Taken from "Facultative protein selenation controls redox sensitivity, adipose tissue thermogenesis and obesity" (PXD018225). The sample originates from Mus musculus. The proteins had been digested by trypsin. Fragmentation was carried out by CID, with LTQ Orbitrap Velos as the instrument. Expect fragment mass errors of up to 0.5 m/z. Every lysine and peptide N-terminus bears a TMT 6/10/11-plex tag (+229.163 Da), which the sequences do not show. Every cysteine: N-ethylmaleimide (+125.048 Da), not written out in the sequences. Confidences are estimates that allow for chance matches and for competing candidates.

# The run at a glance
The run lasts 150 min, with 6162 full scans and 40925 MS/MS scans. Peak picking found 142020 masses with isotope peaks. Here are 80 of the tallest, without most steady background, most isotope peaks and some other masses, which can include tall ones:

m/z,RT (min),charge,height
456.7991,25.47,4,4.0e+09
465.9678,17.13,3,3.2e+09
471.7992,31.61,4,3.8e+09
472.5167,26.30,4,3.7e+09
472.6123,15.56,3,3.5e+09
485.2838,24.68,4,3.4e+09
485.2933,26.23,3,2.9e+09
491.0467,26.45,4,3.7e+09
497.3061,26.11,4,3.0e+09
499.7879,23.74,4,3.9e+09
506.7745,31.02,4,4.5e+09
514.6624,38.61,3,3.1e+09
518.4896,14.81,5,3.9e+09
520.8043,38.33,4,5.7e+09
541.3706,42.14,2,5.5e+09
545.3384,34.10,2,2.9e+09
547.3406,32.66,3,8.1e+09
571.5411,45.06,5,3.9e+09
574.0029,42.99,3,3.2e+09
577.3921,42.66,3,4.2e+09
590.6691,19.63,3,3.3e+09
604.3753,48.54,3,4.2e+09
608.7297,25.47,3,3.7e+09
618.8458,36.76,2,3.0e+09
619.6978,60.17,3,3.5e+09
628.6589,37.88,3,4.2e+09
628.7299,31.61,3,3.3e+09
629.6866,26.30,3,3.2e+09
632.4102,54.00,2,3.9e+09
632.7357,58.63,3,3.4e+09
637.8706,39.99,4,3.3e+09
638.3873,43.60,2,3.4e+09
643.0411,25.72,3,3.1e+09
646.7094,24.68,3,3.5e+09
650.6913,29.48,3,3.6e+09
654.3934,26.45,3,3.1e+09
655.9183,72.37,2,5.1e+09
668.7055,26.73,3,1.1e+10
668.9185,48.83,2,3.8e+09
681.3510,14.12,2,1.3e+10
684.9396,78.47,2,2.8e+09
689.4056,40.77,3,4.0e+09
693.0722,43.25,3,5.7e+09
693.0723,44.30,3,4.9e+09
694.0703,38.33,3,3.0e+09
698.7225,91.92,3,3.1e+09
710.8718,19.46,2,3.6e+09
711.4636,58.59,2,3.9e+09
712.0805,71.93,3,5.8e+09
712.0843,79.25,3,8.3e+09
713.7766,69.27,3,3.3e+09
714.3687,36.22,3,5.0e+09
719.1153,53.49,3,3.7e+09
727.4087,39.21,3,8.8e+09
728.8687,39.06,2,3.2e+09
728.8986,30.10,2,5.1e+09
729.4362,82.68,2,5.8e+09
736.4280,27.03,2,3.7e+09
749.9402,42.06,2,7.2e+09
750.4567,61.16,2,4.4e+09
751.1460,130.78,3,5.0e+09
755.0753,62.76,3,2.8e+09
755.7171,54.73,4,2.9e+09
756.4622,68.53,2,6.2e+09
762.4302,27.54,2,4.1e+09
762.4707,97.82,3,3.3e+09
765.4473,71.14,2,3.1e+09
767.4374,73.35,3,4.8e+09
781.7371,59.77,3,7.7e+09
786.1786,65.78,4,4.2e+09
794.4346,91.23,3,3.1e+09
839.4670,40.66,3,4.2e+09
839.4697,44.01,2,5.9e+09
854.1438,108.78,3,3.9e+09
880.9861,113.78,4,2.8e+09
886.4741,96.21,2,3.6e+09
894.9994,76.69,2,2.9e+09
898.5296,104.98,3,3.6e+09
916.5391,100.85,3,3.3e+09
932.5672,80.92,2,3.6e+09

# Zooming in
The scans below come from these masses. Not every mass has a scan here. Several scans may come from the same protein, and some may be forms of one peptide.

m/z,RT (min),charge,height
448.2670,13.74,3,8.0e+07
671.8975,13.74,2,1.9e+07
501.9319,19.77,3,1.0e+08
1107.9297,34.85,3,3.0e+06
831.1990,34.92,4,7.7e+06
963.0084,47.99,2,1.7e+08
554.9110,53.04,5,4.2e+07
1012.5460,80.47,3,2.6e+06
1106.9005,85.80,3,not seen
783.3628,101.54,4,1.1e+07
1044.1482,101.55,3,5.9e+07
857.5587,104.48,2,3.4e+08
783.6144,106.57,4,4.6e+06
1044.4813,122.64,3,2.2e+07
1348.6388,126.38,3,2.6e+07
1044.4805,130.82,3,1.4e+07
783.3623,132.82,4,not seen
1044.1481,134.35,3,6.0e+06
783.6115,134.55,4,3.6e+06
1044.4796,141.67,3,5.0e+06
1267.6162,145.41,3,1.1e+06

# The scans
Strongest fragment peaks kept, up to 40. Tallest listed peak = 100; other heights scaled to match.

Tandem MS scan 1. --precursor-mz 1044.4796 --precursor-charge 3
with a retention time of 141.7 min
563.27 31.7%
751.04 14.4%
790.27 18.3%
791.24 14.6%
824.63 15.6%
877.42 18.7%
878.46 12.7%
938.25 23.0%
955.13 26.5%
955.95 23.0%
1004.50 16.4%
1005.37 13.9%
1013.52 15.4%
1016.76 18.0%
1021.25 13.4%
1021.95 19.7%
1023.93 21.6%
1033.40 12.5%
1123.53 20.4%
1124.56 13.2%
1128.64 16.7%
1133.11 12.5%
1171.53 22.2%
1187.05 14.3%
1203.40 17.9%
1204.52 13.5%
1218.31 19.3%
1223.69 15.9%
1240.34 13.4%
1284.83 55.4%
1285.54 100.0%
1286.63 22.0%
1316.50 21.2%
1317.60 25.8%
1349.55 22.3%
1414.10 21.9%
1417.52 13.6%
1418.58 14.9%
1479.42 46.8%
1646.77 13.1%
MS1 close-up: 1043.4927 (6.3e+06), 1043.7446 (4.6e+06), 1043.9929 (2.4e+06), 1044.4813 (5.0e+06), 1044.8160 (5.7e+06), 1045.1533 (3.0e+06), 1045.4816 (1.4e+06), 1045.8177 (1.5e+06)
Ion assignments: 563.27 -> y4+, 790.27 -> y6+, 877.42 -> y7+, 1123.53 -> y9+, 1203.40 -> b8+, 1316.50 -> b9+, 1417.52 -> b10+, 955.13 -> b14++, 1004.50 -> b15++, 1284.83 -> b20++, 824.63 -> b12-H2O++, 878.46 -> y7+ M+1, 1124.56 -> y9+ M+1, 1204.52 -> b8+ M+1, 1418.58 -> b10+ M+1
Ranking:
- EAQNTCAMLTTFNEVDMSNIQEMR with an M+1 precursor | 35%
- EAQN[Deamidated]TCAMLTTFNEVDMSNIQEMR | 20%
- EAQ[Deamidated]NTCAMLTTFNEVDMSNIQEMR | 10%
- EAQNTCAMLTTFNEVDMSN[Deamidated]IQEMR | 10%
- other | 25%

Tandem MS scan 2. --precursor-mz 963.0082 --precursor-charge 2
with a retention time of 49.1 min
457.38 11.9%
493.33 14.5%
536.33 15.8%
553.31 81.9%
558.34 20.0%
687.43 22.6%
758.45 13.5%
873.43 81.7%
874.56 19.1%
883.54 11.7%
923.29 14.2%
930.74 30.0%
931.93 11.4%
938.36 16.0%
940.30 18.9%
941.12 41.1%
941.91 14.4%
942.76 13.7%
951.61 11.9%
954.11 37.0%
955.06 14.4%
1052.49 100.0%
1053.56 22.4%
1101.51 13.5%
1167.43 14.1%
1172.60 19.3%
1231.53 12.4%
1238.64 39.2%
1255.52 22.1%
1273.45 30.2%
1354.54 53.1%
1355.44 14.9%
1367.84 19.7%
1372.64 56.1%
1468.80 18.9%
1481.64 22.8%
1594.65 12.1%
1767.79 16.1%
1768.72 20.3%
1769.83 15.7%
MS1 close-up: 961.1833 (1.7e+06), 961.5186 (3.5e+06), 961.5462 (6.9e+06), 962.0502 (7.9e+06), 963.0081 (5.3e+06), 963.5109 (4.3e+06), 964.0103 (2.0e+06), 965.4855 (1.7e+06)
Ion assignments: 553.31 -> y5+, 1052.49 -> y9+, 1167.43 -> y10+, 1238.64 -> y11+, 1367.84 -> y12+, 1481.64 -> y13+, 1594.65 -> y14+, 558.34 -> b3+, 687.43 -> b4+, 758.45 -> b5+, 873.43 -> b6+, 1101.51 -> b7+, 1172.60 -> b8+, 1273.45 -> b9+, 1372.64 -> b10+, 536.33 -> y5-NH3+, 1255.52 -> b9-H2O+, 1354.54 -> b10-H2O+, 954.11 -> precursor-H2O++, 874.56 -> b6+ M+1, 1053.56 -> y9+ M+1, 1355.44 -> b10-H2O+ M+1
Ranking:
- TLNEADCATVPPAIR | 99%

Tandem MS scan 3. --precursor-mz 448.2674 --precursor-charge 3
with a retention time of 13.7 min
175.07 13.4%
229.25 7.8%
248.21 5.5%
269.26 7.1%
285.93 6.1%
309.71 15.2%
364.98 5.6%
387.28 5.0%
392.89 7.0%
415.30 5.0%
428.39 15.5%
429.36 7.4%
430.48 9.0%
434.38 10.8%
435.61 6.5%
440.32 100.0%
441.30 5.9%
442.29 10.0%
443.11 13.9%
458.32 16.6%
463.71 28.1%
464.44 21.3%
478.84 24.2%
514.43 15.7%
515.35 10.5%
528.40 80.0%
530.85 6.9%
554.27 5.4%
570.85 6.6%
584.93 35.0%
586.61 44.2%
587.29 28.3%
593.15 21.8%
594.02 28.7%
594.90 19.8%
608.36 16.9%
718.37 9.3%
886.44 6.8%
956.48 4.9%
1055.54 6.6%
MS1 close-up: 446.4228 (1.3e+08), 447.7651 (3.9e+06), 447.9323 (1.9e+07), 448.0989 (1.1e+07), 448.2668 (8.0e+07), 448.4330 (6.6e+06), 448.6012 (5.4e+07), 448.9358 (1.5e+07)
Ion assignments: 175.07 -> y1+, 387.28 -> y3+, 458.32 -> y4+, 587.29 -> y5+, 718.37 -> y6+, 886.44 -> y8+, 229.25 -> b2++, 554.27 -> b3+, 443.11 -> b6++, 956.48 -> b7+, 478.84 -> b7++, 1055.54 -> b8+, 528.40 -> b8++, 584.93 -> b9++, 608.36 -> b4-NH3+, 434.38 -> b6-H2O++, 440.32 -> y4-H2O+ or b2-NH3+, 442.29 -> precursor-H2O+++
Ranking:
- ARPAMEAVIR | 99%

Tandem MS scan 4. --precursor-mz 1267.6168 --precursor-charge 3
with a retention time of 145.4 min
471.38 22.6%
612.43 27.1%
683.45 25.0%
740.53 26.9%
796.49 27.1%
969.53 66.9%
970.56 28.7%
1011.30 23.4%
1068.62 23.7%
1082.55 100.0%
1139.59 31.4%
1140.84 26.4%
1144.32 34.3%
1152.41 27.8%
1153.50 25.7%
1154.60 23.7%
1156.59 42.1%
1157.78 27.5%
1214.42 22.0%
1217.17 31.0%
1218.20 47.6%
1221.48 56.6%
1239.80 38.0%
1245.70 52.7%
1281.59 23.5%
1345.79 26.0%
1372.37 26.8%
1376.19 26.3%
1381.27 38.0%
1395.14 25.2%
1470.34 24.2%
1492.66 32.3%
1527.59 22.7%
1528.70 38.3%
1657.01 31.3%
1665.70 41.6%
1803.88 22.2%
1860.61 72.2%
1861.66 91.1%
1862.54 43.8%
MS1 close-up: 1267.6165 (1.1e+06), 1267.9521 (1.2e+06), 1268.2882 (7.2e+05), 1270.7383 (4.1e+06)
Ion assignments: 1144.32 -> y8+, 1492.66 -> y12+, 1860.61 -> y16+, 1381.27 -> y23++, 1665.70 -> y27++, 471.38 -> b3+, 796.49 -> b5+, 1152.41 -> b8+, 1281.59 -> b9+, 1527.59 -> b11+, 1011.30 -> a7+, 1372.37 -> y23-H2O++ or y23-NH3++, 1861.66 -> y16+ M+1
Ranking:
- AGLPCQDLEFVQFHPTGIYGAGCLITEGCR with an M+1 precursor | 90%

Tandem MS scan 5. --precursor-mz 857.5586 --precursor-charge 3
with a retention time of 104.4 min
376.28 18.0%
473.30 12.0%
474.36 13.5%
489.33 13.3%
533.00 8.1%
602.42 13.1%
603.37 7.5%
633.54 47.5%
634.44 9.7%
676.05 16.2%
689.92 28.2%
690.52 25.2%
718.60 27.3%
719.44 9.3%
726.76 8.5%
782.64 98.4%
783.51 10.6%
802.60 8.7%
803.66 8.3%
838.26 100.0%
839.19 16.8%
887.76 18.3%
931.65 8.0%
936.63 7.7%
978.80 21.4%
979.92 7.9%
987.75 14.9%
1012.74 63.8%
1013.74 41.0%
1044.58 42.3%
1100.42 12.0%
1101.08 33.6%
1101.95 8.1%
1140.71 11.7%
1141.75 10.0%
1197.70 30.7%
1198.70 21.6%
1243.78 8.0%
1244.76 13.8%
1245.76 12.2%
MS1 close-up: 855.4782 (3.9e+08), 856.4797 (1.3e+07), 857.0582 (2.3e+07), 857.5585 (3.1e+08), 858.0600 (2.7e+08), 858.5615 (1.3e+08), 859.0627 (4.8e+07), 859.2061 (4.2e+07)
Ion assignments: nothing assigned
Ranking: no reliable match

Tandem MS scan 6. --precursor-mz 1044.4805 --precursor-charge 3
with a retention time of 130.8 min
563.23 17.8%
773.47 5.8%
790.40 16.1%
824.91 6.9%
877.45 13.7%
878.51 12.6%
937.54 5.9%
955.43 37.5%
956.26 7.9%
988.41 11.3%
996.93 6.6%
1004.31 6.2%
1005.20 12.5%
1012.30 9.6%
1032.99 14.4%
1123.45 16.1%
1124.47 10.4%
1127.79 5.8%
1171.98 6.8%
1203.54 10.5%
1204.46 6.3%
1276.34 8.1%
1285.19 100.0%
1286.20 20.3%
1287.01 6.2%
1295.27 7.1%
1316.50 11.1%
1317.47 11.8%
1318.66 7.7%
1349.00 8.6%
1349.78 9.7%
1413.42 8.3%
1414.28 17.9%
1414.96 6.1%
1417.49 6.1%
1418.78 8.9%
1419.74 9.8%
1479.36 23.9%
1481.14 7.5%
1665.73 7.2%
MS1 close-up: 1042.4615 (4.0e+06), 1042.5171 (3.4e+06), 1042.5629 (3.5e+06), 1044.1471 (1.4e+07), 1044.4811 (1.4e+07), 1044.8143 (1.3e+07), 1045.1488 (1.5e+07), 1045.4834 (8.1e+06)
Ion assignments: 563.23 -> y4+, 790.40 -> y6+, 877.45 -> y7+, 1123.45 -> y9+, 773.47 -> b5+, 1203.54 -> b8+, 1316.50 -> b9+, 1665.73 -> b12+, 955.43 -> b14++, 1004.31 -> b15++, 1127.79 -> b17++, 1349.00 -> b21++, 1413.42 -> b22++, 1124.47 -> y9+ M+1
Ranking:
- EAQNTCAMLTTFNEVDMSNIQEMR with an M+1 precursor | 40%
- EAQNTCAMLTTFN[Deamidated]EVDMSNIQEMR | 25%
- EAQN[Deamidated]TCAMLTTFNEVDMSNIQEMR | 10%
- EAQ[Deamidated]NTCAMLTTFNEVDMSNIQEMR | 5%
- other | 20%

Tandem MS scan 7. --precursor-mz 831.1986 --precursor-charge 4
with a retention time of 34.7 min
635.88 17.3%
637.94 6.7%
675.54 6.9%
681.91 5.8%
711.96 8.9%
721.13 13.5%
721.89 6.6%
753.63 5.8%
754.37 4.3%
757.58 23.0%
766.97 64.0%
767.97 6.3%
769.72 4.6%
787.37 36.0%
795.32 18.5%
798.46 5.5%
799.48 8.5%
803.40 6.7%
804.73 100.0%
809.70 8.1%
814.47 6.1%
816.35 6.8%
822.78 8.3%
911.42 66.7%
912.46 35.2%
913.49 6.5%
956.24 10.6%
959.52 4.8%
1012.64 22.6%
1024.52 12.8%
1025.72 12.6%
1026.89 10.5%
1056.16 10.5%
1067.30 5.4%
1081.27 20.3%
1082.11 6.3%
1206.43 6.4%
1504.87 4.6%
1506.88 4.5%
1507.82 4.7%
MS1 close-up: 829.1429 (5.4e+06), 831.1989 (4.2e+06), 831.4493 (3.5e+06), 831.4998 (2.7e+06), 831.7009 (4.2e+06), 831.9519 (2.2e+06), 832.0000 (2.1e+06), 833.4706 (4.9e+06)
Ion assignments: 814.47 -> y7+, 911.42 -> y8+, 1024.52 -> y9+, 798.46 -> b5+, 635.88 -> b7++, 1506.88 -> b9+, 956.24 -> b12++, 675.54 -> b13+++, 1081.27 -> b14++, 721.13 -> b14+++, 766.97 -> b15+++, 1206.43 -> b16++, 804.73 -> b16+++, 1012.64 -> b13++ or y23+++, 912.46 -> y8+ M+1, 1507.82 -> b9+ M+1
Ranking:
- GCGPEKDHVYLQLHHLPPEQLATR | 90%

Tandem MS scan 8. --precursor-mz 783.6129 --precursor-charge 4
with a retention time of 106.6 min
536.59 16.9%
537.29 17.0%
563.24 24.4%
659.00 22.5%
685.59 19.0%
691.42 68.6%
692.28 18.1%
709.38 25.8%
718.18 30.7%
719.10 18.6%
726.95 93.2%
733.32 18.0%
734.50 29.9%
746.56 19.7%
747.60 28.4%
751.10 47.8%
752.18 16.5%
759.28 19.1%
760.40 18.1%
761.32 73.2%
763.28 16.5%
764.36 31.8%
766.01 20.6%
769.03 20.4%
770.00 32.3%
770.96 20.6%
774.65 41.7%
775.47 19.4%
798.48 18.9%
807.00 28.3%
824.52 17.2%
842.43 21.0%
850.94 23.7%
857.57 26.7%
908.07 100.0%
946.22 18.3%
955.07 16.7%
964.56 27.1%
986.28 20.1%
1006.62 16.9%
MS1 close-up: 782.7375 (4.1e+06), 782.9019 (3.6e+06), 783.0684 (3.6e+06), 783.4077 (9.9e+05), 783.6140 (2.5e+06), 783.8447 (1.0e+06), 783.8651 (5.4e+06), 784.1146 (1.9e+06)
Ion assignments: 563.24 -> y4+, 733.32 -> y12++, 807.00 -> y13++, 857.57 -> y14++, 908.07 -> y15++, 964.56 -> y16++, 955.07 -> b14++
Ranking:
- EAQNTCAMLTTFNEVDMSNIQEMR with an M+1 precursor | 85%
- other | 15%

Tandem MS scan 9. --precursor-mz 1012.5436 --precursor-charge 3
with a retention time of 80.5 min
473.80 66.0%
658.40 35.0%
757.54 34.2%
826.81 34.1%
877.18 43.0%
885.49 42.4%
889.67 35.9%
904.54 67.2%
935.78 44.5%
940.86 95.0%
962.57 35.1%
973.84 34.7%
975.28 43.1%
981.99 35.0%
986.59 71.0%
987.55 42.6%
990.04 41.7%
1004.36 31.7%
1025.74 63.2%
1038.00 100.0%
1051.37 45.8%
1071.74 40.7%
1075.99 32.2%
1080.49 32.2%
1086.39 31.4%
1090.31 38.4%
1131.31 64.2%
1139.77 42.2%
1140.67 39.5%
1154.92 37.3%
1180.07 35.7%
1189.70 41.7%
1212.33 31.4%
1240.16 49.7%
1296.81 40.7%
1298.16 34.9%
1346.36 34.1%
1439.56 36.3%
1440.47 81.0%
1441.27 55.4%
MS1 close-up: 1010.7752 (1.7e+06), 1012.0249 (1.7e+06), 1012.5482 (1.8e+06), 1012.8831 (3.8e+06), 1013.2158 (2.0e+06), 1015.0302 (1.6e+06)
Ion assignments: 1025.74 -> y16++, 1075.99 -> y17++, 1189.70 -> y19++, 1240.16 -> y20++, 1296.81 -> y21++, 1346.36 -> y22++, 658.40 -> b4+, 757.54 -> b5+, 885.49 -> b6+, 986.59 -> b7+, 987.55 -> b7+ M+1
Ranking:
- DVITVQTPAFAESVTEGDVRWEK | 90%

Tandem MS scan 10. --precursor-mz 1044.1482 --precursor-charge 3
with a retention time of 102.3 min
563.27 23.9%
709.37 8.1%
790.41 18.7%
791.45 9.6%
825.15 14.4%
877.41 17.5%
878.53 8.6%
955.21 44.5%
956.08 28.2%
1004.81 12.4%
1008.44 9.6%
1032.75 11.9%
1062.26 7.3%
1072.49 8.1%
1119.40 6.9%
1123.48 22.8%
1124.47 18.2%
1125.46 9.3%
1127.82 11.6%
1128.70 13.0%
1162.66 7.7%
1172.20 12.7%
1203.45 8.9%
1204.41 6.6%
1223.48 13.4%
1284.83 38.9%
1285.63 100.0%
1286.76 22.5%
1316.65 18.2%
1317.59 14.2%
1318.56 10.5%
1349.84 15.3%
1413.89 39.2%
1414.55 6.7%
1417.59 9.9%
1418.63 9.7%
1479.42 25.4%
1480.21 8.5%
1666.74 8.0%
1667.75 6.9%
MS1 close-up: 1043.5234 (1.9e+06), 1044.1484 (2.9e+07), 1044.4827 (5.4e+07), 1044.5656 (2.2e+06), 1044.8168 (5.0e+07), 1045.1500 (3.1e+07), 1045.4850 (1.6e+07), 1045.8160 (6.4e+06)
Ion assignments: 563.27 -> y4+, 790.41 -> y6+, 877.41 -> y7+, 1008.44 -> y8+, 1123.48 -> y9+, 1072.49 -> b7+, 1203.45 -> b8+, 1316.65 -> b9+, 1417.59 -> b10+, 709.37 -> b10++, 955.21 -> b14++, 1004.81 -> b15++, 1062.26 -> b16++, 1127.82 -> b17++, 1284.83 -> b20++, 791.45 -> y6+ M+1, 878.53 -> y7+ M+1, 1124.47 -> y9+ M+1, 1204.41 -> b8+ M+1, 1317.59 -> b9+ M+1, 1418.63 -> b10+ M+1
Ranking:
- EAQNTCAMLTTFNEVDMSNIQEMR | 90%

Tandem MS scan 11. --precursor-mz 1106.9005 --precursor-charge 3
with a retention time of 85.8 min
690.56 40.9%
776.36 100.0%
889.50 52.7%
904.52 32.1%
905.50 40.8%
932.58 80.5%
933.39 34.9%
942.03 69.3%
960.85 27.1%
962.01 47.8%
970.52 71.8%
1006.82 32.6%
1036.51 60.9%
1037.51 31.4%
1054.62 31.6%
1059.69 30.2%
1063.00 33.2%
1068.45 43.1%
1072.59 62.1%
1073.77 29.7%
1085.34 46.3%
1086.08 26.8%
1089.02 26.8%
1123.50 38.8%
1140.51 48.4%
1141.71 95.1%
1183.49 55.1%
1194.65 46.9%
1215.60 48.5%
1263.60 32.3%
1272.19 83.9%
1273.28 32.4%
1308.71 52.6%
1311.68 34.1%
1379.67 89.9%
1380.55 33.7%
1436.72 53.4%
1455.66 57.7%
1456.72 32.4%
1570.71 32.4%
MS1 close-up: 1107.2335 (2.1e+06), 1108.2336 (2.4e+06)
Ion assignments: 776.36 -> y4+, 889.50 -> y5+, 1036.51 -> y6+, 1183.49 -> y7+, 1311.68 -> y8+, 1455.66 -> y10+, 1570.71 -> y11+, 942.03 -> y14++, 970.52 -> y15++, 1063.00 -> y17++, 905.50 -> b7+, 1123.50 -> b9+, 1194.65 -> b10+, 1308.71 -> b11+, 1379.67 -> b12+, 690.56 -> b12++, 932.58 -> b17++, 960.85 -> b18++, 1068.45 -> b20++, 1215.60 -> b22++, 1272.19 -> b23++, 1436.72 -> b13+ or b25++, 1037.51 -> y6+ M+1, 1380.55 -> b12+ M+1, 1456.72 -> y10+ M+1
Ranking:
- HTGPGILSMANAGPNTN[Deamidated]GSQFFICTAK | 95%

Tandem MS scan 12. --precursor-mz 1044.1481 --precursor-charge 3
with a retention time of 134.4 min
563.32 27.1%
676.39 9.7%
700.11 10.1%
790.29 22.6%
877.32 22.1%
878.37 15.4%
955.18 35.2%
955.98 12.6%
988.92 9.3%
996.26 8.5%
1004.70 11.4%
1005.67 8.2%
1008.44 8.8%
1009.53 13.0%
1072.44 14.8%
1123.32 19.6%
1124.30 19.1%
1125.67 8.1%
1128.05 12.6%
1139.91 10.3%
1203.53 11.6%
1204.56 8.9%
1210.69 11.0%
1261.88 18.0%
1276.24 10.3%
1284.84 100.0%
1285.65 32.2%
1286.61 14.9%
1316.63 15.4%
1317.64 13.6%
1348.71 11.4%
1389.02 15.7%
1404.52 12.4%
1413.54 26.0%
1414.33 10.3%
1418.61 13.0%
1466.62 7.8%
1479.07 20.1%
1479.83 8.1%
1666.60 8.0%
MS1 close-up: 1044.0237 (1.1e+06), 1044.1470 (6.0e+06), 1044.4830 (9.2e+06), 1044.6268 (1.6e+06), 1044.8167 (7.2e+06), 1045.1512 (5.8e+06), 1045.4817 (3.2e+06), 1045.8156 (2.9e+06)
Same precursor as scan 10, but 32 min later. Recurring here: scan 10's b14++, b15++, b20++, y4+, y6+, y7+, y8+ and y9+.
Ion assignments: 563.32 -> y4+, 676.39 -> y5+, 790.29 -> y6+, 877.32 -> y7+, 1008.44 -> y8+, 1123.32 -> y9+, 1072.44 -> b7+, 1203.53 -> b8+, 1316.63 -> b9+, 955.18 -> b14++, 1004.70 -> b15++, 1284.84 -> b20++, 1348.71 -> b21++, 1413.54 -> b22++, 1479.07 -> b23++, 878.37 -> y7+ M+1, 1204.56 -> b8+ M+1, 1317.64 -> b9+ M+1
Ranking:
- EAQNTCAMLTTFNEVDMSNIQEMR | 90%

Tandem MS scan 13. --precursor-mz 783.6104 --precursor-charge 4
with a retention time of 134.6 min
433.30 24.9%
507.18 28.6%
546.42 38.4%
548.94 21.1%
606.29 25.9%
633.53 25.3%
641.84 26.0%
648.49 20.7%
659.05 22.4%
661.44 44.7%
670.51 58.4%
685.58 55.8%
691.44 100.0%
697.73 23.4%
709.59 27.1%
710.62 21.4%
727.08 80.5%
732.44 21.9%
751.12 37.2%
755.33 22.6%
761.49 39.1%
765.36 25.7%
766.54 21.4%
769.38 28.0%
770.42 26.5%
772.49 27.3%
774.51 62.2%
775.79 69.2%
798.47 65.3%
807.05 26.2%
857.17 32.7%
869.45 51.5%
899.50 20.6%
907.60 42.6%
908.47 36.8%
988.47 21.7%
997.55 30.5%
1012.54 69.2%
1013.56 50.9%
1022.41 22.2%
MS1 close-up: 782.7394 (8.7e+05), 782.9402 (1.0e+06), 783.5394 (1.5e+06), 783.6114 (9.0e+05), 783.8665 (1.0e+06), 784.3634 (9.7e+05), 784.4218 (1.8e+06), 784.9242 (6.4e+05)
Ion assignments: 899.50 -> y15-H2O++, 755.33 -> b5-H2O+
Ranking:
- EAQNTCAMLTTFN[Deamidated]EVDMSNIQEMR | 10%
- EAQNTCAMLTTFNEVDMSN[Deamidated]IQEMR | 10%
- EAQN[Deamidated]TCAMLTTFNEVDMSNIQEMR | 10%
- EAQNTCAMLTTFNEVDMSNIQ[Deamidated]EMR | 5%
- other | 65%
These differ only in where the modification sits.

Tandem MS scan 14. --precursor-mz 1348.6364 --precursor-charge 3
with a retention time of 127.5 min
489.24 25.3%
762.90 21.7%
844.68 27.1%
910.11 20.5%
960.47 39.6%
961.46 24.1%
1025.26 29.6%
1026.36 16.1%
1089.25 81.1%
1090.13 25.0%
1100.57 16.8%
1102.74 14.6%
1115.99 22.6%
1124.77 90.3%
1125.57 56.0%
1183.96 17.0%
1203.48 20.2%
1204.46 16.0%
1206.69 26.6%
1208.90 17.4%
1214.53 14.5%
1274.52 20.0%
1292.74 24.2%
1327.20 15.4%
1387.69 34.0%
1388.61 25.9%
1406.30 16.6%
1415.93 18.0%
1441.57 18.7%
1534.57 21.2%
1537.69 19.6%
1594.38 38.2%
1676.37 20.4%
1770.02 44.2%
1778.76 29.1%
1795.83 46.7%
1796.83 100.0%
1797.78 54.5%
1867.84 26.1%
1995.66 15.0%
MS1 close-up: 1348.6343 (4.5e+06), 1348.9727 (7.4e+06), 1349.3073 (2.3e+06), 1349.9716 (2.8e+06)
Ion assignments: 1100.57 -> y9+, 1441.57 -> y12+, 1795.83 -> y16+, 489.24 -> b3+, 960.47 -> b7+, 1203.48 -> b9+, 1274.52 -> b10+, 1387.69 -> b11+, 762.90 -> b12++, 844.68 -> b13++, 910.11 -> b14++, 1025.26 -> b16++, 1089.25 -> b17++, 1124.77 -> b18++, 1208.90 -> b20++, 1415.93 -> b24++, 1778.76 -> y16-NH3+, 1292.74 -> b22-H2O++, 1115.99 -> b18-NH3++ or b18-H2O++, 961.46 -> b7+ M+1, 1204.46 -> b9+ M+1, 1388.61 -> b11+ M+1
Ranking:
- GSDWLGDQDAIHYMTEQAPASVVELENYGMPFSR with an M+1 precursor | 35%
- GSDWLGDQDAIHYMTEQAPASVVELEN[Deamidated]YGMPFSR | 35%
- GSDWLGDQDAIHYMTEQ[Deamidated]APASVVELENYGMPFSR | 10%
- other | 20%

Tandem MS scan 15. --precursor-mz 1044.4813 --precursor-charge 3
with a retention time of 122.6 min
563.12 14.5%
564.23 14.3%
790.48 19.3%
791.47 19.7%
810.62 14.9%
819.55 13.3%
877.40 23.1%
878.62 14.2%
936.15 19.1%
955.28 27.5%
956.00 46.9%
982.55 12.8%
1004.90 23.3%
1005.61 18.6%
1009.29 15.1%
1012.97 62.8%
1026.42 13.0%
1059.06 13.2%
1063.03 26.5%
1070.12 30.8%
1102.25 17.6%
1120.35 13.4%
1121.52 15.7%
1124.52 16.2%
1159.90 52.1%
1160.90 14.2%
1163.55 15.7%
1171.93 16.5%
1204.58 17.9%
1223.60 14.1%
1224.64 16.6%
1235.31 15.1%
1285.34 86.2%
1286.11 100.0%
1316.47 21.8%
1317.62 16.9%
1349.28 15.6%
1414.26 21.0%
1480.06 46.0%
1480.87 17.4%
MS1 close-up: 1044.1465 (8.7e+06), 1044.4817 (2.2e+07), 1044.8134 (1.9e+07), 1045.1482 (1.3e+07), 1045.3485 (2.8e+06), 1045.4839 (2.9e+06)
Ion assignments: 563.12 -> y4+, 790.48 -> y6+, 877.40 -> y7+, 1204.58 -> b8+, 1004.90 -> b15++, 1171.93 -> b18++, 1285.34 -> b20++, 1349.28 -> b21++
Ranking:
- EAQN[Deamidated]TCAMLTTFNEVDMSNIQEMR | 20%
- EAQNTCAMLTTFNEVDMSN[Deamidated]IQEMR | 10%
- EAQ[Deamidated]NTCAMLTTFNEVDMSNIQEMR | 10%
- EAQNTCAMLTTFNEVDMSNIQ[Deamidated]EMR | 5%
- other | 55%
These differ only in where the modification sits.

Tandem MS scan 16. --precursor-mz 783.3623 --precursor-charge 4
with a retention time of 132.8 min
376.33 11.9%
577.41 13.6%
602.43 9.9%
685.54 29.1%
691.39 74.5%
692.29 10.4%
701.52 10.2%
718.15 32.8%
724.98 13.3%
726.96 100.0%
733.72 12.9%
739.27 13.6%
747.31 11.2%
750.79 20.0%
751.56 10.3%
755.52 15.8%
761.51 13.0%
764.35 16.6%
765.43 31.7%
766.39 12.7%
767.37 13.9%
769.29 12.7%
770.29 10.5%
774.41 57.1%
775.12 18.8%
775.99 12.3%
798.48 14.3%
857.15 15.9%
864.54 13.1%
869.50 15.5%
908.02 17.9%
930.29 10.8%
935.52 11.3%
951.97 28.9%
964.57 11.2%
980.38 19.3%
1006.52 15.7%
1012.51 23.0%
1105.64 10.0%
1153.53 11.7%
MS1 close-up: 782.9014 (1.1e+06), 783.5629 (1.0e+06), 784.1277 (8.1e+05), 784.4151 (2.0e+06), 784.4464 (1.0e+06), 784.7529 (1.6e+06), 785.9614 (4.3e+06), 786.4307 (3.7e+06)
Ion assignments: 733.72 -> y12++, 908.02 -> y15++, 964.57 -> y16++
Ranking:
- EAQNTCAMLTTFNEVDMSNIQEMR | 60%
- other | 40%

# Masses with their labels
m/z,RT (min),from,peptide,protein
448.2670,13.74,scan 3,ARPAMEAVIR,Niban2
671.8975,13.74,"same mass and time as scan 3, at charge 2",ARPAMEAVIR,Niban2
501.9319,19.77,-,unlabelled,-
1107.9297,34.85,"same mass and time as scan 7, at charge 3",GCGPEKDHVYLQLHHLPPEQLATR,Sdha
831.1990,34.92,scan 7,GCGPEKDHVYLQLHHLPPEQLATR,Sdha
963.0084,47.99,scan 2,TLNEADCATVPPAIR,Sdha
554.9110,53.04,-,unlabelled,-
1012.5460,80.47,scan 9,DVITVQTPAFAESVTEGDVRWEK,Dlst
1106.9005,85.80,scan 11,HTGPGILSMANAGPNTN[Deamidated]GSQFFICTAK,Ppia
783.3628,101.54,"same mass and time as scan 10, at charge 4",EAQNTCAMLTTFNEVDMSNIQEMR,Dlst
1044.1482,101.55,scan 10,EAQNTCAMLTTFNEVDMSNIQEMR,Dlst
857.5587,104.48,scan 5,unlabelled,-
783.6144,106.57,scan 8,EAQNTCAMLTTFNEVDMSNIQEMR with an M+1 precursor,Dlst
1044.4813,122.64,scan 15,EAQN[Deamidated]TCAMLTTFNEVDMSNIQEMR (only a guess),"Dlst, if the peptide is right"
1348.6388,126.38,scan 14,GSDWLGDQDAIHYMTEQAPASVVELENYGMPFSR with an M+1 precursor (modification uncertain),Sdha
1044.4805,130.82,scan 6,EAQNTCAMLTTFNEVDMSNIQEMR with an M+1 precursor (modification uncertain),Dlst
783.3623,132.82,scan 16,EAQNTCAMLTTFNEVDMSNIQEMR (uncertain),"Dlst, if the peptide is right"
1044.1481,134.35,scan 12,EAQNTCAMLTTFNEVDMSNIQEMR,Dlst
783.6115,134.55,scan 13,EAQNTCAMLTTFN[Deamidated]EVDMSNIQEMR (only a guess),"Dlst, if the peptide is right"
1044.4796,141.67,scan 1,EAQNTCAMLTTFNEVDMSNIQEMR with an M+1 precursor (only a guess),"Dlst, if the peptide is right"
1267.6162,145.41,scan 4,AGLPCQDLEFVQFHPTGIYGAGCLITEGCR with an M+1 precursor,Sdha

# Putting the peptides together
- Scans 2, 4, 7 and 14: 4 peptides of Succinate dehydrogenase [ubiquinone] flavoprotein subunit, mitochondrial (Sdha, Q8K2B3). These scans cover residues 129-162, 283-312, 356-379 and 648-662 of its 664 residues.
- Scans 6, 8, 9, 10 and 12: 2 peptides of Dihydrolipoyllysine-residue succinyltransferase component of 2-oxoglutarate dehydrogenase complex, mitochondrial (Dlst, Q9D2G2). These scans cover residues 70-92 and 241-264 of its 454 residues. Scans 1, 13, 15 and 16 may belong here too.